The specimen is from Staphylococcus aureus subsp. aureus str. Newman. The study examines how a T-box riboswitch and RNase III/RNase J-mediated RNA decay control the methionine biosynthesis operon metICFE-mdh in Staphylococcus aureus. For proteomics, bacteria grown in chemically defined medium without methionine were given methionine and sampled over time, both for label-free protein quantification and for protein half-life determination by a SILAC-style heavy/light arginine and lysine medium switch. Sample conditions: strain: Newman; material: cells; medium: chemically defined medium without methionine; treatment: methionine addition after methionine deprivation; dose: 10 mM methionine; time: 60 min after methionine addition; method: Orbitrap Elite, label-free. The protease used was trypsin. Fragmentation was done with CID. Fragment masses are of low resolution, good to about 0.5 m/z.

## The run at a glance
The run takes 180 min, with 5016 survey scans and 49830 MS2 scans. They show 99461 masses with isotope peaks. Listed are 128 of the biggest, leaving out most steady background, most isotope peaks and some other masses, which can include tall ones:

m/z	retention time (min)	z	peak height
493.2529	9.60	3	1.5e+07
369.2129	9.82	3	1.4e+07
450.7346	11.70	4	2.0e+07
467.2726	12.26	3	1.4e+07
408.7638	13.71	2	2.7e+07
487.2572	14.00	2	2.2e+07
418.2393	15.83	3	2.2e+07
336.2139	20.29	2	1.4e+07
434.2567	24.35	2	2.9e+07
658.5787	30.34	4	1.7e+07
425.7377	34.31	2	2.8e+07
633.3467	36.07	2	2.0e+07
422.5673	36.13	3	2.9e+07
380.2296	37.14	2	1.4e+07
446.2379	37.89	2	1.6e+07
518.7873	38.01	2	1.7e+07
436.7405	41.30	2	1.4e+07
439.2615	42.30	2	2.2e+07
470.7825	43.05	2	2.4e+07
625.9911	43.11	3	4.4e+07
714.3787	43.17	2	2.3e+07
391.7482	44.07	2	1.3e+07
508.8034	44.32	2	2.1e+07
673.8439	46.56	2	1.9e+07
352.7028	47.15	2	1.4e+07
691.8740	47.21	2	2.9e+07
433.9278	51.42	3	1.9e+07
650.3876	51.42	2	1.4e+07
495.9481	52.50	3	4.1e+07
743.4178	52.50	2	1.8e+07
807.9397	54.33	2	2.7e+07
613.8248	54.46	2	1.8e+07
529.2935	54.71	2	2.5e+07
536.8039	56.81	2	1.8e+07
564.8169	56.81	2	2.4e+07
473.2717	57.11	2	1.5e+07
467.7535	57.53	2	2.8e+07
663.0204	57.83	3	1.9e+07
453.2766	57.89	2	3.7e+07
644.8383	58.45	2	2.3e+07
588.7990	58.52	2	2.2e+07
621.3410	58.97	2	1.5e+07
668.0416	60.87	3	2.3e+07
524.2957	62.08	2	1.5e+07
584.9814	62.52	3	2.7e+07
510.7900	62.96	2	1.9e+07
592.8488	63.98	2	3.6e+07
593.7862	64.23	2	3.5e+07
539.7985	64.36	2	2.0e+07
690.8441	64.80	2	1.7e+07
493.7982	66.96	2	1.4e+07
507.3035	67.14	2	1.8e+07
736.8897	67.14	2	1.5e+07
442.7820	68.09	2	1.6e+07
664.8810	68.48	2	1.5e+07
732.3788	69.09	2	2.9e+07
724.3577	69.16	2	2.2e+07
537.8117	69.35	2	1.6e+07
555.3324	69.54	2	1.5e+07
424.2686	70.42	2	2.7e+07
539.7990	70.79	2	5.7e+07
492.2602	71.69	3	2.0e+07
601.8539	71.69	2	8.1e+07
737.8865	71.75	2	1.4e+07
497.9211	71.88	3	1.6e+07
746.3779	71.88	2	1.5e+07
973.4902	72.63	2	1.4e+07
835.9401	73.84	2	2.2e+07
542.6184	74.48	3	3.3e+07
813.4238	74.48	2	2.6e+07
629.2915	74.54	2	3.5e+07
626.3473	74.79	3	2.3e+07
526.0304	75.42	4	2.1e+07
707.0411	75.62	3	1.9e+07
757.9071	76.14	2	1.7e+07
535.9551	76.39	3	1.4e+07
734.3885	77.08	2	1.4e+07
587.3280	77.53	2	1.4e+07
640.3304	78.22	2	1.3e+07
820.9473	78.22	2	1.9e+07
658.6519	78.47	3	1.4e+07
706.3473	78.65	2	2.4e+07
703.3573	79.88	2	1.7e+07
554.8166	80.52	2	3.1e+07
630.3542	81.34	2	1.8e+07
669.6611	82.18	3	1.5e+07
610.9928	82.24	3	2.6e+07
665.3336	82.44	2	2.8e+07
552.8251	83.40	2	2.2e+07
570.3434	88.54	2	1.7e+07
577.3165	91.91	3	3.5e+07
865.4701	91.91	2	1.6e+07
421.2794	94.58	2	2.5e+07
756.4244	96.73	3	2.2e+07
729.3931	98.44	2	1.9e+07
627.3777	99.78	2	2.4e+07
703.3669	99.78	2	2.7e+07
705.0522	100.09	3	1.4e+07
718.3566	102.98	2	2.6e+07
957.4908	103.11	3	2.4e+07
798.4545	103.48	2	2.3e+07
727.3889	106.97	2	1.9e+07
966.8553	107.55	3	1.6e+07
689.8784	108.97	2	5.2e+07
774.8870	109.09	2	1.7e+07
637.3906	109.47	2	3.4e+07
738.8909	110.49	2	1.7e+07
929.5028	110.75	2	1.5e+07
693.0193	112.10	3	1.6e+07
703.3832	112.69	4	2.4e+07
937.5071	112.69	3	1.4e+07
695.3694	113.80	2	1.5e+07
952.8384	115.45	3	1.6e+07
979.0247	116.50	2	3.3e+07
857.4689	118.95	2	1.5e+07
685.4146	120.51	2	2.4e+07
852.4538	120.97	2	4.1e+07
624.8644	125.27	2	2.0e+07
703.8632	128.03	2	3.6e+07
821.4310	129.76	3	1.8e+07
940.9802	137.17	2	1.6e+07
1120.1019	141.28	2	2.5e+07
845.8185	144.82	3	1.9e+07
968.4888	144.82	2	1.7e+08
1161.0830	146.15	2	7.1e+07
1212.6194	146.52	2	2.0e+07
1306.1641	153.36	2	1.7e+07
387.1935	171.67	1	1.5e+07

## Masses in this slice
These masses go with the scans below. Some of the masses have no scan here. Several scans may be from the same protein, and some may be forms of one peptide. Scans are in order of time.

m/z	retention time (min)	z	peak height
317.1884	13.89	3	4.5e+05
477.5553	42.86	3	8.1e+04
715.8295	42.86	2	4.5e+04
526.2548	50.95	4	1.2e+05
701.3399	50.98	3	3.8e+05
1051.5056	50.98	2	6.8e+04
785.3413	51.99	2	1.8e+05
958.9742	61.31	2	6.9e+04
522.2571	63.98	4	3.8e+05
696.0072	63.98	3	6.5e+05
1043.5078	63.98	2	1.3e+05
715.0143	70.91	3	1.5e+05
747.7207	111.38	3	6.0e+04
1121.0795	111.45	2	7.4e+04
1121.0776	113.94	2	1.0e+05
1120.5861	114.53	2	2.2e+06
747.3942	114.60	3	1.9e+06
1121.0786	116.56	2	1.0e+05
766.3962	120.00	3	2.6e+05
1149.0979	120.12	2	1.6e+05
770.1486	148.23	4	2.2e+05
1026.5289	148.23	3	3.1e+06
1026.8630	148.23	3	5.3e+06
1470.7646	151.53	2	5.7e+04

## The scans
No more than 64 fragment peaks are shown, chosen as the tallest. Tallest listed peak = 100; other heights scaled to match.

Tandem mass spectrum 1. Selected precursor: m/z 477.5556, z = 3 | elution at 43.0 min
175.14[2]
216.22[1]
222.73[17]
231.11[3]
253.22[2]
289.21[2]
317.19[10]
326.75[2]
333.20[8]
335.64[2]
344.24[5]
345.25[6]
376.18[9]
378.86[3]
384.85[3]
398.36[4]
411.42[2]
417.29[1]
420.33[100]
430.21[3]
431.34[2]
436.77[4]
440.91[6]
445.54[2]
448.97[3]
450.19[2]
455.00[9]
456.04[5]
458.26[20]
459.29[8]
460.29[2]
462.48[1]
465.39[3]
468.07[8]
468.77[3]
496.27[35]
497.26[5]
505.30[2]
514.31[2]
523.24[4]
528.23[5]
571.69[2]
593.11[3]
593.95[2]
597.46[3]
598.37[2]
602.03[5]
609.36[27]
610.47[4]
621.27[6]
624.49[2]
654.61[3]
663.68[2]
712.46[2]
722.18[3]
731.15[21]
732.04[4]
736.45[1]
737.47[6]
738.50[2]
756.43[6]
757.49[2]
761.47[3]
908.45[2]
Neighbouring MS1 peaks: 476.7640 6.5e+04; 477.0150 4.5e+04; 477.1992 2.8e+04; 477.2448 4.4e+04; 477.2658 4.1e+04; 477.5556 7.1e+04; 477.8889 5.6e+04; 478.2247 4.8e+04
Peptide: YPHVTYFM(ox)SGGR (0.99)
From: 2,3-bisphosphoglycerate-independent phosphoglycerate mutase (gpmI, P64269)
Peak annotations:
175.14[2] = y1
216.22[1] = unassigned
222.73[17] = unassigned
231.11[3] = unassigned
253.22[2] = unassigned
289.21[2] = y3
317.19[10] = unassigned
326.75[2] = unassigned
333.20[8] = unassigned
335.64[2] = unassigned
344.24[5] = unassigned
345.25[6] = unassigned
376.18[9] = y4
378.86[3] = unassigned
384.85[3] = unassigned
398.36[4] = b3
411.42[2] = unassigned
417.29[1] = unassigned
420.33[100] = unassigned
430.21[3] = unassigned
431.34[2] = unassigned
436.77[4] = unassigned
440.91[6] = unassigned
445.54[2] = unassigned
448.97[3] = unassigned
450.19[2] = unassigned
455.00[9] = b7++
456.04[5] = unassigned
458.26[20] = unassigned
459.29[8] = unassigned
460.29[2] = unassigned
462.48[1] = unassigned
465.39[3] = unassigned
468.07[8] = y8++
468.77[3] = unassigned
496.27[35] = unassigned
497.26[5] = unassigned
505.30[2] = y5-H2O
514.31[2] = unassigned
523.24[4] = y5
528.23[5] = b8++
571.69[2] = unassigned
593.11[3] = unassigned
593.95[2] = unassigned
597.46[3] = unassigned
598.37[2] = unassigned
602.03[5] = unassigned
609.36[27] = unassigned
610.47[4] = unassigned
621.27[6] = unassigned
624.49[2] = unassigned
654.61[3] = unassigned
663.68[2] = unassigned
712.46[2] = unassigned
722.18[3] = unassigned
731.15[21] = unassigned
732.04[4] = unassigned
736.45[1] = unassigned
737.47[6] = unassigned
738.50[2] = unassigned
756.43[6] = unassigned
757.49[2] = unassigned
761.47[3] = b6
908.45[2] = b7

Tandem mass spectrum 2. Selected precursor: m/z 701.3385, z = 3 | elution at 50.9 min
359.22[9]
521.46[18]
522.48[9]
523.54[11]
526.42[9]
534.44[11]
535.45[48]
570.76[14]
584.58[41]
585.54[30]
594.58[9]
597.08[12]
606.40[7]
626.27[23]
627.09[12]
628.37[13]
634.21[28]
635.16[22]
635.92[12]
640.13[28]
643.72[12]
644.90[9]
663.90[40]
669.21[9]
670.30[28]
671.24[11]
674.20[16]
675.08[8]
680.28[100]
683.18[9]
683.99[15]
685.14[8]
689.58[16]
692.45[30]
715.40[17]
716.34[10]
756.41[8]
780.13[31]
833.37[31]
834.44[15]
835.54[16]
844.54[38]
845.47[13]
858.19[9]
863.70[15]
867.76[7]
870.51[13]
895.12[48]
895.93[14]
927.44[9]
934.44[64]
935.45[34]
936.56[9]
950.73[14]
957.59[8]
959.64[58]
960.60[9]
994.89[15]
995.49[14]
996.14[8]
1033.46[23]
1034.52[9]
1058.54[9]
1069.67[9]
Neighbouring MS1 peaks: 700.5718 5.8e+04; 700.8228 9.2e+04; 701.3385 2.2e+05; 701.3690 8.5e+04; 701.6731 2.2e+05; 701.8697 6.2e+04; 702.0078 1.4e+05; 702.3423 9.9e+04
Peptide: IAETEKYPHVTYFM(ox)SGGR (0.99)
From: 2,3-bisphosphoglycerate-independent phosphoglycerate mutase (gpmI, P64269)
Peak annotations:
359.22[9] = y4-NH3
521.46[18] = unassigned
522.48[9] = unassigned
523.54[11] = unassigned
526.42[9] = unassigned
534.44[11] = unassigned
535.45[48] = b9++
570.76[14] = unassigned
584.58[41] = b10++
585.54[30] = unassigned
594.58[9] = unassigned
597.08[12] = unassigned
606.40[7] = unassigned
626.27[23] = unassigned
627.09[12] = unassigned
628.37[13] = unassigned
634.21[28] = unassigned
635.16[22] = unassigned
635.92[12] = unassigned
640.13[28] = unassigned
643.72[12] = unassigned
644.90[9] = unassigned
663.90[40] = y17+++
669.21[9] = unassigned
670.30[28] = y6
671.24[11] = y6 M+1
674.20[16] = unassigned
675.08[8] = unassigned
680.28[100] = unassigned
683.18[9] = unassigned
683.99[15] = unassigned
685.14[8] = unassigned
689.58[16] = unassigned
692.45[30] = unassigned
715.40[17] = unassigned
716.34[10] = unassigned
756.41[8] = unassigned
780.13[31] = y13++
833.37[31] = y7
834.44[15] = y7 M+1
835.54[16] = b7 or y14-H2O++
844.54[38] = y14++
845.47[13] = unassigned
858.19[9] = unassigned
863.70[15] = unassigned
867.76[7] = unassigned
870.51[13] = unassigned
895.12[48] = y15++
895.93[14] = unassigned
927.44[9] = unassigned
934.44[64] = y8
935.45[34] = y8 M+1
936.56[9] = unassigned
950.73[14] = unassigned
957.59[8] = unassigned
959.64[58] = y16++
960.60[9] = unassigned
994.89[15] = y17++
995.49[14] = unassigned
996.14[8] = unassigned
1033.46[23] = y9
1034.52[9] = y9 M+1
1058.54[9] = unassigned
1069.67[9] = unassigned

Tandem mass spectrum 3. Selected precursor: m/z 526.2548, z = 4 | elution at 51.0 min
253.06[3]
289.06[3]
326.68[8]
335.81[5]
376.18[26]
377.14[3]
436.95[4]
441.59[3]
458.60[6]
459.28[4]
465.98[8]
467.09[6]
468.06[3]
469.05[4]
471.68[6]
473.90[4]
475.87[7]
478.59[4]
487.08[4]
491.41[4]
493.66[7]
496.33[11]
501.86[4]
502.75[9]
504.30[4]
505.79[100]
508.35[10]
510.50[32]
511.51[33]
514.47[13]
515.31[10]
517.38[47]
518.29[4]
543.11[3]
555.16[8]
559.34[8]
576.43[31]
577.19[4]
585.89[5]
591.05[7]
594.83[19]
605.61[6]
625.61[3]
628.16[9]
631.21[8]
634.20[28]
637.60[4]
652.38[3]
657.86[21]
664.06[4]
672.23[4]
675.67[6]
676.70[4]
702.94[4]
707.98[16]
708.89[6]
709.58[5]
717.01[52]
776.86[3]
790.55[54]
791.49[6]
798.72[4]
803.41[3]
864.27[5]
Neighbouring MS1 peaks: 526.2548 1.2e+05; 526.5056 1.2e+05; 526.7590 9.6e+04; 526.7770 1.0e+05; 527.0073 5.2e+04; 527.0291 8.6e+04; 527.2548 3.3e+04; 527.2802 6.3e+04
Against scan 1, the neutral mass is about 671.35 Da heavier. Shared peaks include scan 1's y3 and y4. Moved by the same mass, divided by the ion's charge: that scan's b7++ to 790.55 (b13++ here).
Peptide: IAETEKYPHVTYFM(ox)SGGR (0.98)
From: 2,3-bisphosphoglycerate-independent phosphoglycerate mutase (gpmI, P64269)
Peak annotations:
253.06[3] = unassigned
289.06[3] = y3
326.68[8] = unassigned
335.81[5] = unassigned
376.18[26] = y4
377.14[3] = y4 M+1
436.95[4] = unassigned
441.59[3] = unassigned
458.60[6] = unassigned
459.28[4] = unassigned
465.98[8] = unassigned
467.09[6] = unassigned
468.06[3] = unassigned
469.05[4] = unassigned
471.68[6] = unassigned
473.90[4] = unassigned
475.87[7] = unassigned
478.59[4] = unassigned
487.08[4] = unassigned
491.41[4] = unassigned
493.66[7] = unassigned
496.33[11] = unassigned
501.86[4] = unassigned
502.75[9] = unassigned
504.30[4] = unassigned
505.79[100] = unassigned
508.35[10] = y9-H2O++
510.50[32] = unassigned
511.51[33] = unassigned
514.47[13] = y13-H2O+++
515.31[10] = unassigned
517.38[47] = y9++
518.29[4] = unassigned
543.11[3] = unassigned
555.16[8] = unassigned
559.34[8] = unassigned
576.43[31] = unassigned
577.19[4] = unassigned
585.89[5] = unassigned
591.05[7] = unassigned
594.83[19] = unassigned
605.61[6] = unassigned
625.61[3] = unassigned
628.16[9] = unassigned
631.21[8] = unassigned
634.20[28] = y11++ or y16-H2O+++
637.60[4] = unassigned
652.38[3] = unassigned
657.86[21] = y17-H2O+++
664.06[4] = unassigned
672.23[4] = b6
675.67[6] = unassigned
676.70[4] = unassigned
702.94[4] = unassigned
707.98[16] = b12-H2O++
708.89[6] = unassigned
709.58[5] = unassigned
717.01[52] = b12++
776.86[3] = unassigned
790.55[54] = b13++
791.49[6] = unassigned
798.72[4] = unassigned
803.41[3] = unassigned
864.27[5] = unassigned

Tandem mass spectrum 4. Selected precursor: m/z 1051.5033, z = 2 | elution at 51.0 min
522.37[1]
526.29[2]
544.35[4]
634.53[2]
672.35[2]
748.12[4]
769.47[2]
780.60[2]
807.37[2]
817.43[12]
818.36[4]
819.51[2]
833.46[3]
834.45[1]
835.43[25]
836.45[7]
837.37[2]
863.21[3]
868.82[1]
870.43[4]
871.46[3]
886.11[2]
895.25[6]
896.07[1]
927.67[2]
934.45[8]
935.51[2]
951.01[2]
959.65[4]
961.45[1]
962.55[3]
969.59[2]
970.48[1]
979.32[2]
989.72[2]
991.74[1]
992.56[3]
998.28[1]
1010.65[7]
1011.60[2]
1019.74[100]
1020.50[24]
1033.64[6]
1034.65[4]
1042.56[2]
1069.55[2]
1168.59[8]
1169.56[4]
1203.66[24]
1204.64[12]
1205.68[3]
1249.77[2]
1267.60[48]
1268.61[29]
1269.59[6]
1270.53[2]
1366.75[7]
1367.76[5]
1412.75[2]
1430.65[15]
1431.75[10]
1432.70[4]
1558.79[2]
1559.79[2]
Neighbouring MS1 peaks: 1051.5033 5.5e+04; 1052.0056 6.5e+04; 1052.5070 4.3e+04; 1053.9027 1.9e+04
Same neutral mass as scan 2, in a different charge state and at about the same time. Shared peaks include scan 2's y7, y8 and y16++.
Peptide: IAETEKYPHVTYFM(ox)SGGR (0.99)
From: 2,3-bisphosphoglycerate-independent phosphoglycerate mutase (gpmI, P64269)
Peak annotations:
522.37[1] = unassigned
526.29[2] = b5-H2O
544.35[4] = b5
634.53[2] = y11++
672.35[2] = b6
748.12[4] = unassigned
769.47[2] = unassigned
780.60[2] = unassigned
807.37[2] = unassigned
817.43[12] = b7-H2O
818.36[4] = unassigned
819.51[2] = unassigned
833.46[3] = y7
834.45[1] = y7 M+1
835.43[25] = b7
836.45[7] = b7 M+1
837.37[2] = unassigned
863.21[3] = unassigned
868.82[1] = unassigned
870.43[4] = unassigned
871.46[3] = unassigned
886.11[2] = unassigned
895.25[6] = unassigned
896.07[1] = unassigned
927.67[2] = unassigned
934.45[8] = y8
935.51[2] = y8 M+1
951.01[2] = unassigned
959.65[4] = y16++
961.45[1] = unassigned
962.55[3] = unassigned
969.59[2] = unassigned
970.48[1] = unassigned
979.32[2] = unassigned
989.72[2] = unassigned
991.74[1] = unassigned
992.56[3] = unassigned
998.28[1] = unassigned
1010.65[7] = unassigned
1011.60[2] = unassigned
1019.74[100] = unassigned
1020.50[24] = unassigned
1033.64[6] = unassigned
1034.65[4] = unassigned
1042.56[2] = unassigned
1069.55[2] = b9
1168.59[8] = b10
1169.56[4] = b10 M+1
1203.66[24] = unassigned
1204.64[12] = unassigned
1205.68[3] = unassigned
1249.77[2] = unassigned
1267.60[48] = y11
1268.61[29] = y11 M+1
1269.59[6] = unassigned
1270.53[2] = unassigned
1366.75[7] = unassigned
1367.76[5] = unassigned
1412.75[2] = unassigned
1430.65[15] = y12
1431.75[10] = y12 M+1
1432.70[4] = b12
1558.79[2] = y13
1559.79[2] = y13 M+1

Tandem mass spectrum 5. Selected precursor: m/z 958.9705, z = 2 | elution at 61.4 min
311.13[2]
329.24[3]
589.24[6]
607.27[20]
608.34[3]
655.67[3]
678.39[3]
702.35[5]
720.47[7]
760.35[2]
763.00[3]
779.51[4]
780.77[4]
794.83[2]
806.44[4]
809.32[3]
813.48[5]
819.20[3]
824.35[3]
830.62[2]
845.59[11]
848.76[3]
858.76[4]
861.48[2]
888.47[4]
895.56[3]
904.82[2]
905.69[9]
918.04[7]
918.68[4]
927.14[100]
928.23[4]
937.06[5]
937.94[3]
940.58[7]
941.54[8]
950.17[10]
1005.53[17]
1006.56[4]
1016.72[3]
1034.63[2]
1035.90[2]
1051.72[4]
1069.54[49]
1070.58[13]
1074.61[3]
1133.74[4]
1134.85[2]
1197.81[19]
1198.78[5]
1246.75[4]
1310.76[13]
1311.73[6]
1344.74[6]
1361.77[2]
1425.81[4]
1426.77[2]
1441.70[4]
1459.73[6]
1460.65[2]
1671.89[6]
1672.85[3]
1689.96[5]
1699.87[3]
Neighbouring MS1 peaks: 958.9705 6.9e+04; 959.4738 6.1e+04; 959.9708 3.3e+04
Peptide: (cam)-VATYDLKPEM(ox)SAYEVK (0.65)
From: 2,3-bisphosphoglycerate-independent phosphoglycerate mutase (gpmI, P64269), if the peptide is right
Peak annotations:
311.13[2] = unassigned
329.24[3] = b3
589.24[6] = unassigned
607.27[20] = b5
608.34[3] = b5 M+1
655.67[3] = unassigned
678.39[3] = y6-H2O
702.35[5] = unassigned
720.47[7] = b6
760.35[2] = unassigned
763.00[3] = unassigned
779.51[4] = unassigned
780.77[4] = unassigned
794.83[2] = unassigned
806.44[4] = unassigned
809.32[3] = unassigned
813.48[5] = unassigned
819.20[3] = unassigned
824.35[3] = unassigned
830.62[2] = b7-H2O
845.59[11] = y14++
848.76[3] = unassigned
858.76[4] = unassigned
861.48[2] = unassigned
888.47[4] = unassigned
895.56[3] = unassigned
904.82[2] = unassigned
905.69[9] = unassigned
918.04[7] = unassigned
918.68[4] = unassigned
927.14[100] = unassigned
928.23[4] = unassigned
937.06[5] = unassigned
937.94[3] = unassigned
940.58[7] = unassigned
941.54[8] = unassigned
950.17[10] = p-H2O++
1005.53[17] = unassigned
1006.56[4] = unassigned
1016.72[3] = unassigned
1034.63[2] = unassigned
1035.90[2] = unassigned
1051.72[4] = unassigned
1069.54[49] = y9
1070.58[13] = y9 M+1
1074.61[3] = b9
1133.74[4] = unassigned
1134.85[2] = unassigned
1197.81[19] = y10
1198.78[5] = y10 M+1
1246.75[4] = unassigned
1310.76[13] = y11
1311.73[6] = y11 M+1
1344.74[6] = unassigned
1361.77[2] = b12-H2O
1425.81[4] = y12
1426.77[2] = y12 M+1
1441.70[4] = unassigned
1459.73[6] = unassigned
1460.65[2] = unassigned
1671.89[6] = unassigned
1672.85[3] = unassigned
1689.96[5] = y14
1699.87[3] = unassigned

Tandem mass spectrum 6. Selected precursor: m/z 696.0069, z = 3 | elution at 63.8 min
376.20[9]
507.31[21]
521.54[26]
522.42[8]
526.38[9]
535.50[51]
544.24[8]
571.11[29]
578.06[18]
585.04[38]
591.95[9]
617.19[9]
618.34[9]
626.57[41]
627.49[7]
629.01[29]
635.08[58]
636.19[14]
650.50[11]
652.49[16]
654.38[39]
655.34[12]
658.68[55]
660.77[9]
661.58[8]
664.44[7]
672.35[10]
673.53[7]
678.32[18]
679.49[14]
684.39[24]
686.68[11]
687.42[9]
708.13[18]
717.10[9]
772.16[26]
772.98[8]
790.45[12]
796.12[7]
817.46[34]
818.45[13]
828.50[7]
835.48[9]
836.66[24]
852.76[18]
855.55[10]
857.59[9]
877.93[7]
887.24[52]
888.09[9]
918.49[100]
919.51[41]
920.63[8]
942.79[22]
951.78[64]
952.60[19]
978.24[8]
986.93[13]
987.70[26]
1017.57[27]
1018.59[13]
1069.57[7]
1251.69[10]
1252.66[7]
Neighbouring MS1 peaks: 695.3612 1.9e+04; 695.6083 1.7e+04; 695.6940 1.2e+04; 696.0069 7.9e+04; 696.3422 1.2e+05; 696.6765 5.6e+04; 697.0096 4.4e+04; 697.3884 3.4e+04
Compared with scan 3, the neutral mass is about 15.99 Da lighter. Shared peaks include that scan's b6, b12++, b13++ and y4.
Peptide: IAETEKYPHVTYFMSGGR (0.99)
From: 2,3-bisphosphoglycerate-independent phosphoglycerate mutase (gpmI, P64269)
Peak annotations:
376.20[9] = y4
507.31[21] = y5
521.54[26] = unassigned
522.42[8] = unassigned
526.38[9] = b9-H2O++ or b5-H2O
535.50[51] = b9++
544.24[8] = b5
571.11[29] = unassigned
578.06[18] = y10++
585.04[38] = b10++
591.95[9] = y15+++
617.19[9] = unassigned
618.34[9] = unassigned
626.57[41] = y11++
627.49[7] = unassigned
629.01[29] = unassigned
635.08[58] = y16+++ or b11++
636.19[14] = unassigned
650.50[11] = unassigned
652.49[16] = unassigned
654.38[39] = y6
655.34[12] = y6 M+1
658.68[55] = y17+++
660.77[9] = unassigned
661.58[8] = unassigned
664.44[7] = unassigned
672.35[10] = b6
673.53[7] = unassigned
678.32[18] = unassigned
679.49[14] = unassigned
684.39[24] = unassigned
686.68[11] = unassigned
687.42[9] = unassigned
708.13[18] = y12++ or b12-H2O++
717.10[9] = b12++
772.16[26] = y13++
772.98[8] = unassigned
790.45[12] = b13++
796.12[7] = unassigned
817.46[34] = y7
818.45[13] = unassigned
828.50[7] = unassigned
835.48[9] = b7
836.66[24] = y14++
852.76[18] = unassigned
855.55[10] = unassigned
857.59[9] = unassigned
877.93[7] = y15-H2O++
887.24[52] = y15++
888.09[9] = unassigned
918.49[100] = y8
919.51[41] = y8 M+1
920.63[8] = unassigned
942.79[22] = unassigned
951.78[64] = y16++
952.60[19] = unassigned
978.24[8] = y17-H2O++
986.93[13] = y17++
987.70[26] = unassigned
1017.57[27] = y9
1018.59[13] = y9 M+1
1069.57[7] = b9
1251.69[10] = y11
1252.66[7] = unassigned

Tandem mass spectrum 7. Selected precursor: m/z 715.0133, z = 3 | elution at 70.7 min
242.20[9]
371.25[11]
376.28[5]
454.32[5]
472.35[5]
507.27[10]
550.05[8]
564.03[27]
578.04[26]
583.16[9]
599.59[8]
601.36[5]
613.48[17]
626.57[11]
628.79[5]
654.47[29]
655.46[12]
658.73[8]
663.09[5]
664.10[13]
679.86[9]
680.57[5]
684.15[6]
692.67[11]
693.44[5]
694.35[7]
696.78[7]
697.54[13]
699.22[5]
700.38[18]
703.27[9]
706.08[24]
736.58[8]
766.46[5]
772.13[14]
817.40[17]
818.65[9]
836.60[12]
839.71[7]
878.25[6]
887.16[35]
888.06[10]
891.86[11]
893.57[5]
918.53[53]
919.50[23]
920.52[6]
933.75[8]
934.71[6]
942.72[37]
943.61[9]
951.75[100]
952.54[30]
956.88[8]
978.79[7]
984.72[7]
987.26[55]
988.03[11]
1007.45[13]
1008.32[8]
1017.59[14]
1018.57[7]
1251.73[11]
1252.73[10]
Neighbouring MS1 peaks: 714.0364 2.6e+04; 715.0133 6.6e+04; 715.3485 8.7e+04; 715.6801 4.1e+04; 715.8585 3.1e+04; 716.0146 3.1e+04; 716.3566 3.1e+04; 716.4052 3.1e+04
Compared with scan 6, this peptide measures about 57.02 Da heavier. The peaks in common include scan 6's y10++, y11, y11++, y13++, y14++, y15++, y16++ and y17++. Moved by the same mass, divided by the ion's charge: that scan's b5 to 601.36, b9++ to 564.03, b10++ to 613.48.
Peptide: (cam)-IAETEKYPHVTYFMSGGR (0.85)
From: 2,3-bisphosphoglycerate-independent phosphoglycerate mutase (gpmI, P64269)
Peak annotations:
242.20[9] = b2
371.25[11] = b3
376.28[5] = y4
454.32[5] = b4-H2O
472.35[5] = b4
507.27[10] = y5
550.05[8] = unassigned
564.03[27] = b9++
578.04[26] = y10++
583.16[9] = unassigned
599.59[8] = unassigned
601.36[5] = b5
613.48[17] = b10++
626.57[11] = y11++
628.79[5] = unassigned
654.47[29] = y6
655.46[12] = y6 M+1
658.73[8] = unassigned
663.09[5] = unassigned
664.10[13] = b11++
679.86[9] = unassigned
680.57[5] = unassigned
684.15[6] = unassigned
692.67[11] = unassigned
693.44[5] = unassigned
694.35[7] = unassigned
696.78[7] = unassigned
697.54[13] = unassigned
699.22[5] = unassigned
700.38[18] = unassigned
703.27[9] = unassigned
706.08[24] = unassigned
736.58[8] = b12-H2O++
766.46[5] = unassigned
772.13[14] = y13++
817.40[17] = y7
818.65[9] = unassigned
836.60[12] = y14++
839.71[7] = unassigned
878.25[6] = unassigned
887.16[35] = y15++
888.06[10] = unassigned
891.86[11] = unassigned
893.57[5] = unassigned
918.53[53] = y8
919.50[23] = y8 M+1
920.52[6] = unassigned
933.75[8] = unassigned
934.71[6] = unassigned
942.72[37] = y16-H2O++
943.61[9] = unassigned
951.75[100] = y16++
952.54[30] = unassigned
956.88[8] = unassigned
978.79[7] = unassigned
984.72[7] = unassigned
987.26[55] = y17++
988.03[11] = unassigned
1007.45[13] = unassigned
1008.32[8] = unassigned
1017.59[14] = y9
1018.57[7] = y9 M+1
1251.73[11] = y11
1252.73[10] = y11 M+1

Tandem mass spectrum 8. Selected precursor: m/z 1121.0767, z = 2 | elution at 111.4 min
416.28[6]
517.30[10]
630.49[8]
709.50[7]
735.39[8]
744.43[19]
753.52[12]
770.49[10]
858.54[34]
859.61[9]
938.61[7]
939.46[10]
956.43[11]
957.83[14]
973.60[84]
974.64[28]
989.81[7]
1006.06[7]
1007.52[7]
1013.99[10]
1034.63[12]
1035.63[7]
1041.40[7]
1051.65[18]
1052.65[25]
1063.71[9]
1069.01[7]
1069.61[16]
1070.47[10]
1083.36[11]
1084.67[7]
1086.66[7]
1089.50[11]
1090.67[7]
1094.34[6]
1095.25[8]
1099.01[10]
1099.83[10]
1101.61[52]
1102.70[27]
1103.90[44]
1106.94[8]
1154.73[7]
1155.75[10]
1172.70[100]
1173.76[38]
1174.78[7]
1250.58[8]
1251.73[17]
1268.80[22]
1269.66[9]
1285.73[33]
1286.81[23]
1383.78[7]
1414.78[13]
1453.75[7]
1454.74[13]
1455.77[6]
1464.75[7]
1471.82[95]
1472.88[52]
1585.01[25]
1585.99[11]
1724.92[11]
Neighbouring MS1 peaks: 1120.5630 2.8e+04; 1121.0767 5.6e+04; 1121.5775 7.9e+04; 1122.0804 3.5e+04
Peptide: VDLNNTIGEIAQN(deam)NNLTQLR (0.90) or VDLNNTIGEIAQNN(deam)NLTQLR (0.05)
From: 2,3-bisphosphoglycerate-independent phosphoglycerate mutase (gpmI, P64269)
Peak annotations under the best match:
416.28[6] = y3
517.30[10] = y4
630.49[8] = y5
709.50[7] = unassigned
735.39[8] = unassigned
744.43[19] = y6
753.52[12] = b7-NH3
770.49[10] = b7
858.54[34] = y7
859.61[9] = y7 M+1
938.61[7] = b9-H2O
939.46[10] = b9-NH3
956.43[11] = b9
957.83[14] = y17++
973.60[84] = y8
974.64[28] = y8 M+1
989.81[7] = unassigned
1006.06[7] = unassigned
1007.52[7] = unassigned
1013.99[10] = y18++
1034.63[12] = unassigned
1035.63[7] = unassigned
1041.40[7] = unassigned
1051.65[18] = b10-H2O
1052.65[25] = b10-NH3
1063.71[9] = unassigned
1069.01[7] = unassigned
1069.61[16] = b10
1070.47[10] = b10 M+1
1083.36[11] = unassigned
1084.67[7] = y9-NH3
1086.66[7] = unassigned
1089.50[11] = unassigned
1090.67[7] = unassigned
1094.34[6] = unassigned
1095.25[8] = unassigned
1099.01[10] = unassigned
1099.83[10] = unassigned
1101.61[52] = y9
1102.70[27] = y9 M+1
1103.90[44] = unassigned
1106.94[8] = unassigned
1154.73[7] = y10-H2O
1155.75[10] = unassigned
1172.70[100] = y10
1173.76[38] = y10 M+1
1174.78[7] = unassigned
1250.58[8] = b12-H2O
1251.73[17] = b12-NH3
1268.80[22] = b12
1269.66[9] = b12 M+1
1285.73[33] = y11
1286.81[23] = y11 M+1
1383.78[7] = b13
1414.78[13] = y12
1453.75[7] = y13-H2O
1454.74[13] = y13-NH3
1455.77[6] = y13-NH3 M+1
1464.75[7] = unassigned
1471.82[95] = y13
1472.88[52] = y13 M+1
1585.01[25] = y14
1585.99[11] = y14 M+1
1724.92[11] = b16

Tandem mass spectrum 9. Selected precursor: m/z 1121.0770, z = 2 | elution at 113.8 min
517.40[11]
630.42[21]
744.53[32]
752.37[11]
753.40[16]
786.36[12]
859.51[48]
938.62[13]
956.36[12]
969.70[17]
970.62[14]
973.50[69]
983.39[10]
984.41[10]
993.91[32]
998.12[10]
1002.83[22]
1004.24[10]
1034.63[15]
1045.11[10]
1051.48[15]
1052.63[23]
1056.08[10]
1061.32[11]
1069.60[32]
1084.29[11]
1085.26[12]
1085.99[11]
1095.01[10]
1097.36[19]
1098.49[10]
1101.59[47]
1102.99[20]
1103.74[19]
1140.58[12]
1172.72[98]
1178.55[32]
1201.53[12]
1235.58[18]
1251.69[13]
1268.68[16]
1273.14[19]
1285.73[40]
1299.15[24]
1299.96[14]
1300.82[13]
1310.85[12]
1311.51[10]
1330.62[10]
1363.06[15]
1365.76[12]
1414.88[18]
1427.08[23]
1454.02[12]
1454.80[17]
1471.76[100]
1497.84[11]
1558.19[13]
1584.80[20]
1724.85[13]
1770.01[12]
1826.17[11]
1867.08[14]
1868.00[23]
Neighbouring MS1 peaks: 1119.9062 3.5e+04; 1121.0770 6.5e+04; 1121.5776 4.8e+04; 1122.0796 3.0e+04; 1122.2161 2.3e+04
The same precursor as scan 8, but 2 min later. A modification may sit on another residue here, which would move the fragments between the two sites. Recurring here: that scan's y6, y8, y9, y10, y11, y12, y13 and y14.
Peptide: VDLNNTIGEIAQNN(deam)NLTQLR (0.90)
From: 2,3-bisphosphoglycerate-independent phosphoglycerate mutase (gpmI, P64269)
Peak annotations:
517.40[11] = y4
630.42[21] = y5
744.53[32] = y6
752.37[11] = b7-H2O
753.40[16] = b7-NH3
786.36[12] = unassigned
859.51[48] = y7
938.62[13] = unassigned
956.36[12] = b9
969.70[17] = unassigned
970.62[14] = unassigned
973.50[69] = y8
983.39[10] = unassigned
984.41[10] = unassigned
993.91[32] = unassigned
998.12[10] = unassigned
1002.83[22] = unassigned
1004.24[10] = unassigned
1034.63[15] = unassigned
1045.11[10] = unassigned
1051.48[15] = unassigned
1052.63[23] = b10-NH3
1056.08[10] = unassigned
1061.32[11] = unassigned
1069.60[32] = b10
1084.29[11] = unassigned
1085.26[12] = unassigned
1085.99[11] = unassigned
1095.01[10] = unassigned
1097.36[19] = unassigned
1098.49[10] = unassigned
1101.59[47] = y9
1102.99[20] = unassigned
1103.74[19] = unassigned
1140.58[12] = b11
1172.72[98] = y10
1178.55[32] = unassigned
1201.53[12] = unassigned
1235.58[18] = unassigned
1251.69[13] = b12-NH3
1268.68[16] = b12
1273.14[19] = unassigned
1285.73[40] = y11
1299.15[24] = unassigned
1299.96[14] = unassigned
1300.82[13] = unassigned
1310.85[12] = unassigned
1311.51[10] = unassigned
1330.62[10] = unassigned
1363.06[15] = unassigned
1365.76[12] = b13-NH3
1414.88[18] = y12
1427.08[23] = unassigned
1454.02[12] = unassigned
1454.80[17] = y13-NH3
1471.76[100] = y13
1497.84[11] = b14
1558.19[13] = unassigned
1584.80[20] = y14
1724.85[13] = b16
1770.01[12] = unassigned
1826.17[11] = unassigned
1867.08[14] = unassigned
1868.00[23] = unassigned

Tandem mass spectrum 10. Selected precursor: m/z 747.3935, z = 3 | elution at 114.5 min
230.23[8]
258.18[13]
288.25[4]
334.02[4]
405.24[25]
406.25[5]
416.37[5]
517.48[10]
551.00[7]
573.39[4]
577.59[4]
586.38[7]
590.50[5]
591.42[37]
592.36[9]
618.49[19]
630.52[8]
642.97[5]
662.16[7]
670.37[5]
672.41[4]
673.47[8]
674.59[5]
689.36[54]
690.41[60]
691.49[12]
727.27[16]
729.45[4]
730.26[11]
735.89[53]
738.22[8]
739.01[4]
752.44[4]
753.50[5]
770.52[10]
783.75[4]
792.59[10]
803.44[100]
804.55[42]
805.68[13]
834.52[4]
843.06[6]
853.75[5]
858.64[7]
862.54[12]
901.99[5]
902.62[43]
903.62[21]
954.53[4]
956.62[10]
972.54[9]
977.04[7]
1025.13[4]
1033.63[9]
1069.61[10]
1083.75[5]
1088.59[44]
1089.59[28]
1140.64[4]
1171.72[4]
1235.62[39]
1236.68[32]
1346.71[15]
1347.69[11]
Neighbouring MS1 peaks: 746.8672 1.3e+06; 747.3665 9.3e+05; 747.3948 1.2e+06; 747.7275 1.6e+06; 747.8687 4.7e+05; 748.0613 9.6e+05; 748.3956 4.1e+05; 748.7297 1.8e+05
Compared with scan 8, this peptide measures about 0.98 Da lighter. Recurring here: scan 8's b7, b9, b10, y3, y4, y5 and y7.
Peptide: VDLNNTIGEIAQNNNLTQLR (0.99)
From: 2,3-bisphosphoglycerate-independent phosphoglycerate mutase (gpmI, P64269)
Peak annotations:
230.23[8] = unassigned
258.18[13] = unassigned
288.25[4] = y2
334.02[4] = unassigned
405.24[25] = unassigned
406.25[5] = unassigned
416.37[5] = y3
517.48[10] = y4
551.00[7] = y9++
573.39[4] = unassigned
577.59[4] = unassigned
586.38[7] = y10++
590.50[5] = unassigned
591.42[37] = unassigned
592.36[9] = unassigned
618.49[19] = unassigned
630.52[8] = y5
642.97[5] = y11++
662.16[7] = unassigned
670.37[5] = unassigned
672.41[4] = unassigned
673.47[8] = unassigned
674.59[5] = unassigned
689.36[54] = unassigned
690.41[60] = unassigned
691.49[12] = unassigned
727.27[16] = unassigned
729.45[4] = unassigned
730.26[11] = unassigned
735.89[53] = y13++
738.22[8] = unassigned
739.01[4] = unassigned
752.44[4] = b7-H2O
753.50[5] = b7-NH3
770.52[10] = b7
783.75[4] = unassigned
792.59[10] = y14++
803.44[100] = unassigned
804.55[42] = unassigned
805.68[13] = unassigned
834.52[4] = unassigned
843.06[6] = y15++
853.75[5] = b16-H2O++
858.64[7] = y7
862.54[12] = b16++
901.99[5] = unassigned
902.62[43] = unassigned
903.62[21] = unassigned
954.53[4] = y8-H2O
956.62[10] = b9
972.54[9] = y8
977.04[7] = b18++
1025.13[4] = unassigned
1033.63[9] = b19++
1069.61[10] = b10
1083.75[5] = unassigned
1088.59[44] = unassigned
1089.59[28] = unassigned
1140.64[4] = b11
1171.72[4] = y10
1235.62[39] = unassigned
1236.68[32] = unassigned
1346.71[15] = unassigned
1347.69[11] = unassigned

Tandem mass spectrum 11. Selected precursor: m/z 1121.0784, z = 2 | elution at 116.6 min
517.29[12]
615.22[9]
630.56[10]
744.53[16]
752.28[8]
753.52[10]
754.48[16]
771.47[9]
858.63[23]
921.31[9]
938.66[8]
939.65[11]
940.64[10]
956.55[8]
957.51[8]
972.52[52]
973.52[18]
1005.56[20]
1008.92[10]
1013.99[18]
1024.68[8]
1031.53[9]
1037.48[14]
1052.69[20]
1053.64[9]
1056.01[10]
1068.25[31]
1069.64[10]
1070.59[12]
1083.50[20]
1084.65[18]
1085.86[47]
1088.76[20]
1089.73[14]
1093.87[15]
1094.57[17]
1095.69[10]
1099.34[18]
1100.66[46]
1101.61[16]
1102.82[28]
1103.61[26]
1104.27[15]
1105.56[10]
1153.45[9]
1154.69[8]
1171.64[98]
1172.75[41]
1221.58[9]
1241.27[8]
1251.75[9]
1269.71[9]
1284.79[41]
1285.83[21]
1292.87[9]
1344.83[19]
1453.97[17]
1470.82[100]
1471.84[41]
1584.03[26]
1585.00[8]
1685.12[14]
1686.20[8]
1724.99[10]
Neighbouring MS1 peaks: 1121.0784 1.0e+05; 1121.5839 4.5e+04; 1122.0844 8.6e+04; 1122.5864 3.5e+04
Same precursor as scan 9, but 3 min later. A modification may sit on another residue here, which would move the fragments between the two sites. Recurring here: scan 9's b16, y4, y5 and y6.
Peptide: VDLNN(deam)TIGEIAQNNNLTQLR (0.55) or VDLN(deam)NTIGEIAQNNNLTQLR (0.40)
From: 2,3-bisphosphoglycerate-independent phosphoglycerate mutase (gpmI, P64269)
Peak annotations under the best match:
517.29[12] = y4
615.22[9] = unassigned
630.56[10] = y5
744.53[16] = y6
752.28[8] = unassigned
753.52[10] = b7-H2O
754.48[16] = b7-NH3
771.47[9] = b7
858.63[23] = y7
921.31[9] = unassigned
938.66[8] = unassigned
939.65[11] = b9-H2O
940.64[10] = unassigned
956.55[8] = unassigned
957.51[8] = unassigned
972.52[52] = y8
973.52[18] = y8 M+1
1005.56[20] = unassigned
1008.92[10] = unassigned
1013.99[18] = unassigned
1024.68[8] = unassigned
1031.53[9] = unassigned
1037.48[14] = unassigned
1052.69[20] = b10-H2O
1053.64[9] = b10-H2O M+1
1056.01[10] = unassigned
1068.25[31] = unassigned
1069.64[10] = unassigned
1070.59[12] = b10
1083.50[20] = unassigned
1084.65[18] = unassigned
1085.86[47] = unassigned
1088.76[20] = unassigned
1089.73[14] = unassigned
1093.87[15] = unassigned
1094.57[17] = unassigned
1095.69[10] = unassigned
1099.34[18] = unassigned
1100.66[46] = y9
1101.61[16] = y9 M+1
1102.82[28] = unassigned
1103.61[26] = unassigned
1104.27[15] = unassigned
1105.56[10] = unassigned
1153.45[9] = unassigned
1154.69[8] = unassigned
1171.64[98] = y10
1172.75[41] = y10 M+1
1221.58[9] = unassigned
1241.27[8] = unassigned
1251.75[9] = b12-H2O
1269.71[9] = b12
1284.79[41] = y11
1285.83[21] = y11 M+1
1292.87[9] = unassigned
1344.83[19] = unassigned
1453.97[17] = unassigned
1470.82[100] = y13
1471.84[41] = y13 M+1
1584.03[26] = y14
1585.00[8] = y14 M+1
1685.12[14] = y15
1686.20[8] = y15 M+1
1724.99[10] = b16

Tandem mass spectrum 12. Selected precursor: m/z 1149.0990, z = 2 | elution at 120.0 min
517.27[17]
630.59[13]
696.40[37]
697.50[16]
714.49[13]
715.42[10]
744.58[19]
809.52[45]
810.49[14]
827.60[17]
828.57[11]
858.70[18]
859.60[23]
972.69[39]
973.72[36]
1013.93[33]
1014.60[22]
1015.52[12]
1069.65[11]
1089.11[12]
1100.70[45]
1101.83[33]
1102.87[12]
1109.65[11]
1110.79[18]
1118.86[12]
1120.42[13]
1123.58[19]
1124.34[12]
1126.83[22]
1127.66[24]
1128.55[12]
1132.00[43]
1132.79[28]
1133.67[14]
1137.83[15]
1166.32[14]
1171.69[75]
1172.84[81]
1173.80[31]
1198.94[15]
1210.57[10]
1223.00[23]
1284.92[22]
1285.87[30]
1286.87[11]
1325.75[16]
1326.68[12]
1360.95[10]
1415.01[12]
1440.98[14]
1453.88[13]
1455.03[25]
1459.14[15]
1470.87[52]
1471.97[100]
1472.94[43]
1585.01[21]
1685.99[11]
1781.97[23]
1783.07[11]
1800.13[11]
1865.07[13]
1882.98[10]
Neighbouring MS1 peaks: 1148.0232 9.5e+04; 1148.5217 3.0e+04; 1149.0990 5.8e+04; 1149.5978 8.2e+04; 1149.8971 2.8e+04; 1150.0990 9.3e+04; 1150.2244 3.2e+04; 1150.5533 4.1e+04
Relative to scan 10, the neutral mass is about 57.02 Da heavier. Shared peaks include scan 10's y4, y5, y7, y8 and y10. Shifted by that mass: scan 10's b7 to 827.60, b10 to 1126.83.
Peptide: (cam)-VDLNNTIGEIAQNNNLTQLR (0.60) or VD(cam)LNNTIGEIAQNNNLTQLR (0.05)
From: 2,3-bisphosphoglycerate-independent phosphoglycerate mutase (gpmI, P64269), if the peptide is right
Peak annotations under the best match:
517.27[17] = y4
630.59[13] = y5
696.40[37] = b6-H2O
697.50[16] = unassigned
714.49[13] = b6
715.42[10] = unassigned
744.58[19] = y6
809.52[45] = b7-H2O
810.49[14] = unassigned
827.60[17] = b7
828.57[11] = b7 M+1
858.70[18] = y7
859.60[23] = unassigned
972.69[39] = y8
973.72[36] = unassigned
1013.93[33] = y18++
1014.60[22] = unassigned
1015.52[12] = unassigned
1069.65[11] = unassigned
1089.11[12] = unassigned
1100.70[45] = y9
1101.83[33] = y9 M+1
1102.87[12] = unassigned
1109.65[11] = b10-NH3
1110.79[18] = unassigned
1118.86[12] = unassigned
1120.42[13] = unassigned
1123.58[19] = unassigned
1124.34[12] = unassigned
1126.83[22] = b10
1127.66[24] = unassigned
1128.55[12] = unassigned
1132.00[43] = unassigned
1132.79[28] = unassigned
1133.67[14] = unassigned
1137.83[15] = unassigned
1166.32[14] = unassigned
1171.69[75] = y10
1172.84[81] = unassigned
1173.80[31] = unassigned
1198.94[15] = unassigned
1210.57[10] = unassigned
1223.00[23] = unassigned
1284.92[22] = y11
1285.87[30] = unassigned
1286.87[11] = unassigned
1325.75[16] = b12
1326.68[12] = b12 M+1
1360.95[10] = unassigned
1415.01[12] = unassigned
1440.98[14] = unassigned
1453.88[13] = y13-NH3
1455.03[25] = unassigned
1459.14[15] = unassigned
1470.87[52] = y13
1471.97[100] = unassigned
1472.94[43] = unassigned
1585.01[21] = unassigned
1685.99[11] = unassigned
1781.97[23] = y16-NH3
1783.07[11] = y16-NH3 M+1
1800.13[11] = unassigned
1865.07[13] = b17-NH3
1882.98[10] = unassigned

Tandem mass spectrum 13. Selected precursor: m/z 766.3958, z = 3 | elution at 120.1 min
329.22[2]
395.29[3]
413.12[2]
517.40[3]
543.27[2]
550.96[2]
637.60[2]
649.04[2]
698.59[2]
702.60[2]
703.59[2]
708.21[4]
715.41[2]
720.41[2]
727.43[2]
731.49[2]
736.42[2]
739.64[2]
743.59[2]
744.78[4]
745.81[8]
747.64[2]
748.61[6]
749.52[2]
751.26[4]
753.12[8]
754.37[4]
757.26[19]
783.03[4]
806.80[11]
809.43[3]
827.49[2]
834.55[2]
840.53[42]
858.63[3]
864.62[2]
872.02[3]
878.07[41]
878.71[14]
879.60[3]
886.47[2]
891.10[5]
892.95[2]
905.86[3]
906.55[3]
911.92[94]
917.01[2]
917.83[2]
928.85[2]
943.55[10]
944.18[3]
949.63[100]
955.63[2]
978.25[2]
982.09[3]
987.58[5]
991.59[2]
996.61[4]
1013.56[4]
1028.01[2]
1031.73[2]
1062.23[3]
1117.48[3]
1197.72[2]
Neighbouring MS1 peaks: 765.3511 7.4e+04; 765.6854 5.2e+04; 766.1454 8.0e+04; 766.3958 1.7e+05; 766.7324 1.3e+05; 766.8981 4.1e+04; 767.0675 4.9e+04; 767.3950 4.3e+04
Peptide: (cam)-VDLNNTIGEIAQNNNLTQLR (0.30)
From: 2,3-bisphosphoglycerate-independent phosphoglycerate mutase (gpmI, P64269), if the peptide is right
Peak annotations:
329.22[2] = unassigned
395.29[3] = unassigned
413.12[2] = unassigned
517.40[3] = y4
543.27[2] = unassigned
550.96[2] = unassigned
637.60[2] = unassigned
649.04[2] = unassigned
698.59[2] = unassigned
702.60[2] = unassigned
703.59[2] = unassigned
708.21[4] = unassigned
715.41[2] = unassigned
720.41[2] = unassigned
727.43[2] = unassigned
731.49[2] = unassigned
736.42[2] = unassigned
739.64[2] = unassigned
743.59[2] = unassigned
744.78[4] = unassigned
745.81[8] = unassigned
747.64[2] = unassigned
748.61[6] = unassigned
749.52[2] = unassigned
751.26[4] = unassigned
753.12[8] = unassigned
754.37[4] = unassigned
757.26[19] = unassigned
783.03[4] = unassigned
806.80[11] = unassigned
809.43[3] = b7-H2O
827.49[2] = b7
834.55[2] = unassigned
840.53[42] = y7-H2O
858.63[3] = y7
864.62[2] = unassigned
872.02[3] = unassigned
878.07[41] = unassigned
878.71[14] = unassigned
879.60[3] = unassigned
886.47[2] = unassigned
891.10[5] = unassigned
892.95[2] = unassigned
905.86[3] = unassigned
906.55[3] = unassigned
911.92[94] = unassigned
917.01[2] = unassigned
917.83[2] = unassigned
928.85[2] = unassigned
943.55[10] = unassigned
944.18[3] = unassigned
949.63[100] = unassigned
955.63[2] = unassigned
978.25[2] = unassigned
982.09[3] = unassigned
987.58[5] = unassigned
991.59[2] = unassigned
996.61[4] = unassigned
1013.56[4] = unassigned
1028.01[2] = unassigned
1031.73[2] = unassigned
1062.23[3] = unassigned
1117.48[3] = unassigned
1197.72[2] = b11

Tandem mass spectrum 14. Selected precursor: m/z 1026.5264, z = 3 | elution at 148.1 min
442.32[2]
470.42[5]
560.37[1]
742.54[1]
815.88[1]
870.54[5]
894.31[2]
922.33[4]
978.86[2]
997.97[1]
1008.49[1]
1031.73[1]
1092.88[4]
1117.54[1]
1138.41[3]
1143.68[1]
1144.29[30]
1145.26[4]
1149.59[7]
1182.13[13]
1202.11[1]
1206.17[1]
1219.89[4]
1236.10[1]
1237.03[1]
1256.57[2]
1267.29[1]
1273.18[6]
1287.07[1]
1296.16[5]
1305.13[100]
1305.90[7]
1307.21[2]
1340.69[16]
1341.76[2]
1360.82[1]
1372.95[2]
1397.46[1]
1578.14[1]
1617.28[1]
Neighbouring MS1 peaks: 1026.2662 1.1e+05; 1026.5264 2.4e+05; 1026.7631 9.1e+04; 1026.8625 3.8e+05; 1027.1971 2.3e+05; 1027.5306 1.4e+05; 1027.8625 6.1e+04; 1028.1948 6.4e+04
Peptide: LGDLAPTLLDLLNVEQPEDM(ox)TGESLIKH (0.90)
From: 2,3-bisphosphoglycerate-independent phosphoglycerate mutase (gpmI, P64269)
Peak annotations:
442.32[2] = a5
470.42[5] = b5
560.37[1] = unassigned
742.54[1] = unassigned
815.88[1] = unassigned
870.54[5] = y23+++
894.31[2] = unassigned
922.33[4] = y16++
978.86[2] = unassigned
997.97[1] = unassigned
1008.49[1] = unassigned
1031.73[1] = unassigned
1092.88[4] = y19++
1117.54[1] = unassigned
1138.41[3] = unassigned
1143.68[1] = unassigned
1144.29[30] = unassigned
1145.26[4] = unassigned
1149.59[7] = unassigned
1182.13[13] = unassigned
1202.11[1] = unassigned
1206.17[1] = unassigned
1219.89[4] = unassigned
1236.10[1] = unassigned
1237.03[1] = unassigned
1256.57[2] = y22++
1267.29[1] = unassigned
1273.18[6] = unassigned
1287.07[1] = unassigned
1296.16[5] = unassigned
1305.13[100] = y23++
1305.90[7] = unassigned
1307.21[2] = unassigned
1340.69[16] = unassigned
1341.76[2] = unassigned
1360.82[1] = unassigned
1372.95[2] = unassigned
1397.46[1] = unassigned
1578.14[1] = unassigned
1617.28[1] = unassigned

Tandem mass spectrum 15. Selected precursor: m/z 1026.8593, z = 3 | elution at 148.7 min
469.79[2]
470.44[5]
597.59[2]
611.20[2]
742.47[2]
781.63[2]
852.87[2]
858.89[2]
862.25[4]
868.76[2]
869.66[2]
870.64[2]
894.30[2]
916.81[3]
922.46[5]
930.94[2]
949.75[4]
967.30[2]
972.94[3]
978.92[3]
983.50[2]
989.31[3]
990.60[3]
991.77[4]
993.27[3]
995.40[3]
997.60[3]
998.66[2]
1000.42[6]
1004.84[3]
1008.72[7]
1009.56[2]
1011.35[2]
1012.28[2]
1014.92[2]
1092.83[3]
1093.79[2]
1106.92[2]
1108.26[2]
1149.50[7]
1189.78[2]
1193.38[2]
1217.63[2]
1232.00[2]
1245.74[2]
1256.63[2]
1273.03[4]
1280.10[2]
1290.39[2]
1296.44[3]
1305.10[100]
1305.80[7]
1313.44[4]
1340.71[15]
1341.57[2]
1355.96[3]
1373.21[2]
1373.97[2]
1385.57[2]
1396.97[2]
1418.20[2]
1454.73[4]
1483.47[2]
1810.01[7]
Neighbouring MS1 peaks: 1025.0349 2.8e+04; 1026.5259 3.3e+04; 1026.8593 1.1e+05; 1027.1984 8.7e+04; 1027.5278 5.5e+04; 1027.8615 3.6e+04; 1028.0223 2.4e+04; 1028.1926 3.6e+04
Peptide: LGDLAPTLLDLLN(deam)VEQPEDM(ox)TGESLIKH (0.50) or LGDLAPTLLDLLNVEQ(deam)PEDM(ox)TGESLIKH (0.25)
From: 2,3-bisphosphoglycerate-independent phosphoglycerate mutase (gpmI, P64269), if the peptide is right
Peak annotations under the best match:
469.79[2] = unassigned
470.44[5] = b5
597.59[2] = unassigned
611.20[2] = unassigned
742.47[2] = unassigned
781.63[2] = unassigned
852.87[2] = unassigned
858.89[2] = unassigned
862.25[4] = unassigned
868.76[2] = unassigned
869.66[2] = unassigned
870.64[2] = unassigned
894.30[2] = unassigned
916.81[3] = unassigned
922.46[5] = y16++
930.94[2] = unassigned
949.75[4] = unassigned
967.30[2] = unassigned
972.94[3] = unassigned
978.92[3] = y17++
983.50[2] = unassigned
989.31[3] = unassigned
990.60[3] = unassigned
991.77[4] = unassigned
993.27[3] = unassigned
995.40[3] = unassigned
997.60[3] = unassigned
998.66[2] = unassigned
1000.42[6] = unassigned
1004.84[3] = unassigned
1008.72[7] = unassigned
1009.56[2] = unassigned
1011.35[2] = unassigned
1012.28[2] = unassigned
1014.92[2] = unassigned
1092.83[3] = unassigned
1093.79[2] = unassigned
1106.92[2] = unassigned
1108.26[2] = unassigned
1149.50[7] = y20++
1189.78[2] = unassigned
1193.38[2] = unassigned
1217.63[2] = b12-H2O
1232.00[2] = unassigned
1245.74[2] = unassigned
1256.63[2] = y22++
1273.03[4] = unassigned
1280.10[2] = unassigned
1290.39[2] = unassigned
1296.44[3] = unassigned
1305.10[100] = y23++
1305.80[7] = unassigned
1313.44[4] = unassigned
1340.71[15] = y24++
1341.57[2] = unassigned
1355.96[3] = unassigned
1373.21[2] = unassigned
1373.97[2] = unassigned
1385.57[2] = unassigned
1396.97[2] = unassigned
1418.20[2] = unassigned
1454.73[4] = y26++
1483.47[2] = y27++
1810.01[7] = unassigned

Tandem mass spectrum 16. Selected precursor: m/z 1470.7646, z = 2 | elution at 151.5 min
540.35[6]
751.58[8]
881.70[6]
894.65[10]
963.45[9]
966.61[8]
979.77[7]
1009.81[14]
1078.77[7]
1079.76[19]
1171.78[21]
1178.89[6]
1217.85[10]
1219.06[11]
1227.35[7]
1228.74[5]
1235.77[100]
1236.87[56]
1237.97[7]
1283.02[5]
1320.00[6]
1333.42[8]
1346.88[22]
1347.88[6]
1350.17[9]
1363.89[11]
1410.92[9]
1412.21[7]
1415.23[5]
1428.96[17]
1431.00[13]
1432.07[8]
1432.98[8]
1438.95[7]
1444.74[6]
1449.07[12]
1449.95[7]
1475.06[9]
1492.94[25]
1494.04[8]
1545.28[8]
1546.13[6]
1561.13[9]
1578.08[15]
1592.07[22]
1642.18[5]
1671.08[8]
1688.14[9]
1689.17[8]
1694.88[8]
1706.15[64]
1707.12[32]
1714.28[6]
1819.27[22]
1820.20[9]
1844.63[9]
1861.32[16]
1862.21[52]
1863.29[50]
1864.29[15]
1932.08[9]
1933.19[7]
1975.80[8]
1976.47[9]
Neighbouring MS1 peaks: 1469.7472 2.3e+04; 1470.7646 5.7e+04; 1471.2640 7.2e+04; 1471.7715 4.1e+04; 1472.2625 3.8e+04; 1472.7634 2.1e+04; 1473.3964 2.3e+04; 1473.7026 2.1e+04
Peptide: LGDLAPTLLDLLNVEQPEDM(ox)TGESLIK (0.90)
From: 2,3-bisphosphoglycerate-independent phosphoglycerate mutase (gpmI, P64269)
Peak annotations:
540.35[6] = unassigned
751.58[8] = unassigned
881.70[6] = unassigned
894.65[10] = y8
963.45[9] = unassigned
966.61[8] = unassigned
979.77[7] = unassigned
1009.81[14] = b10
1078.77[7] = unassigned
1079.76[19] = unassigned
1171.78[21] = unassigned
1178.89[6] = y21-H2O++
1217.85[10] = b12-H2O or y11-H2O
1219.06[11] = unassigned
1227.35[7] = y22-H2O++
1228.74[5] = unassigned
1235.77[100] = y11
1236.87[56] = y11 M+1
1237.97[7] = unassigned
1283.02[5] = unassigned
1320.00[6] = unassigned
1333.42[8] = unassigned
1346.88[22] = y12-NH3
1347.88[6] = y12-NH3 M+1
1350.17[9] = unassigned
1363.89[11] = y12
1410.92[9] = unassigned
1412.21[7] = unassigned
1415.23[5] = unassigned
1428.96[17] = unassigned
1431.00[13] = b14-H2O
1432.07[8] = unassigned
1432.98[8] = unassigned
1438.95[7] = unassigned
1444.74[6] = unassigned
1449.07[12] = b14
1449.95[7] = b14 M+1
1475.06[9] = unassigned
1492.94[25] = y13
1494.04[8] = y13 M+1
1545.28[8] = unassigned
1546.13[6] = unassigned
1561.13[9] = b15-NH3
1578.08[15] = b15
1592.07[22] = y14
1642.18[5] = unassigned
1671.08[8] = unassigned
1688.14[9] = b16-H2O
1689.17[8] = unassigned
1694.88[8] = unassigned
1706.15[64] = b16 or y15
1707.12[32] = unassigned
1714.28[6] = unassigned
1819.27[22] = y16
1820.20[9] = y16 M+1
1844.63[9] = unassigned
1861.32[16] = unassigned
1862.21[52] = unassigned
1863.29[50] = unassigned
1864.29[15] = unassigned
1932.08[9] = y17
1933.19[7] = y17 M+1
1975.80[8] = unassigned
1976.47[9] = unassigned

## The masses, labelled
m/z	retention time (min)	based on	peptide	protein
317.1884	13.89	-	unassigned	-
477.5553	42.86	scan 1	YPHVTYFM(ox)SGGR	gpmI
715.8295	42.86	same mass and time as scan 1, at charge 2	YPHVTYFM(ox)SGGR	gpmI
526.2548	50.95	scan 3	IAETEKYPHVTYFM(ox)SGGR	gpmI
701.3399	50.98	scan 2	IAETEKYPHVTYFM(ox)SGGR	gpmI
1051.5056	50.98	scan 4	IAETEKYPHVTYFM(ox)SGGR	gpmI
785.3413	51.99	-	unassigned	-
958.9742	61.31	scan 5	(cam)-VATYDLKPEM(ox)SAYEVK (uncertain)	gpmI, if the peptide is right
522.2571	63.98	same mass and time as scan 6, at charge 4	IAETEKYPHVTYFMSGGR	gpmI
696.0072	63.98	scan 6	IAETEKYPHVTYFMSGGR	gpmI
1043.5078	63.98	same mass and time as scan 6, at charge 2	IAETEKYPHVTYFMSGGR	gpmI
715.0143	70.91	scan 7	(cam)-IAETEKYPHVTYFMSGGR	gpmI
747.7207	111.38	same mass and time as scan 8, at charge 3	VDLNNTIGEIAQN(deam)NNLTQLR (site uncertain)	gpmI
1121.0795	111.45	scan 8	VDLNNTIGEIAQN(deam)NNLTQLR (site uncertain)	gpmI
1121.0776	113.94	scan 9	VDLNNTIGEIAQNN(deam)NLTQLR	gpmI
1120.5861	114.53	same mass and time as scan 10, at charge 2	VDLNNTIGEIAQNNNLTQLR	gpmI
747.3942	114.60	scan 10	VDLNNTIGEIAQNNNLTQLR	gpmI
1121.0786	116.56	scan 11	VDLNN(deam)TIGEIAQNNNLTQLR (site uncertain)	gpmI
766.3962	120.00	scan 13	(cam)-VDLNNTIGEIAQNNNLTQLR (only a guess)	gpmI, if the peptide is right
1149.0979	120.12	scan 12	(cam)-VDLNNTIGEIAQNNNLTQLR (uncertain)	gpmI, if the peptide is right
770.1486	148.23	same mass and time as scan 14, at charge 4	LGDLAPTLLDLLNVEQPEDM(ox)TGESLIKH	gpmI
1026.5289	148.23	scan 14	LGDLAPTLLDLLNVEQPEDM(ox)TGESLIKH	gpmI
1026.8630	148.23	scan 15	LGDLAPTLLDLLN(deam)VEQPEDM(ox)TGESLIKH (only a guess)	gpmI, if the peptide is right
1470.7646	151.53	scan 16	LGDLAPTLLDLLNVEQPEDM(ox)TGESLIK	gpmI

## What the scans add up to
- Scans 1, 2, 3, 4, 6, 7, 8, 9, 10, 11, 14 and 16: 5 peptides of 2,3-bisphosphoglycerate-independent phosphoglycerate mutase (gpmI, P64269). These scans cover residues 305-342 and 478-505 of its 505 residues. Scans 5, 12, 13 and 15 may belong here too.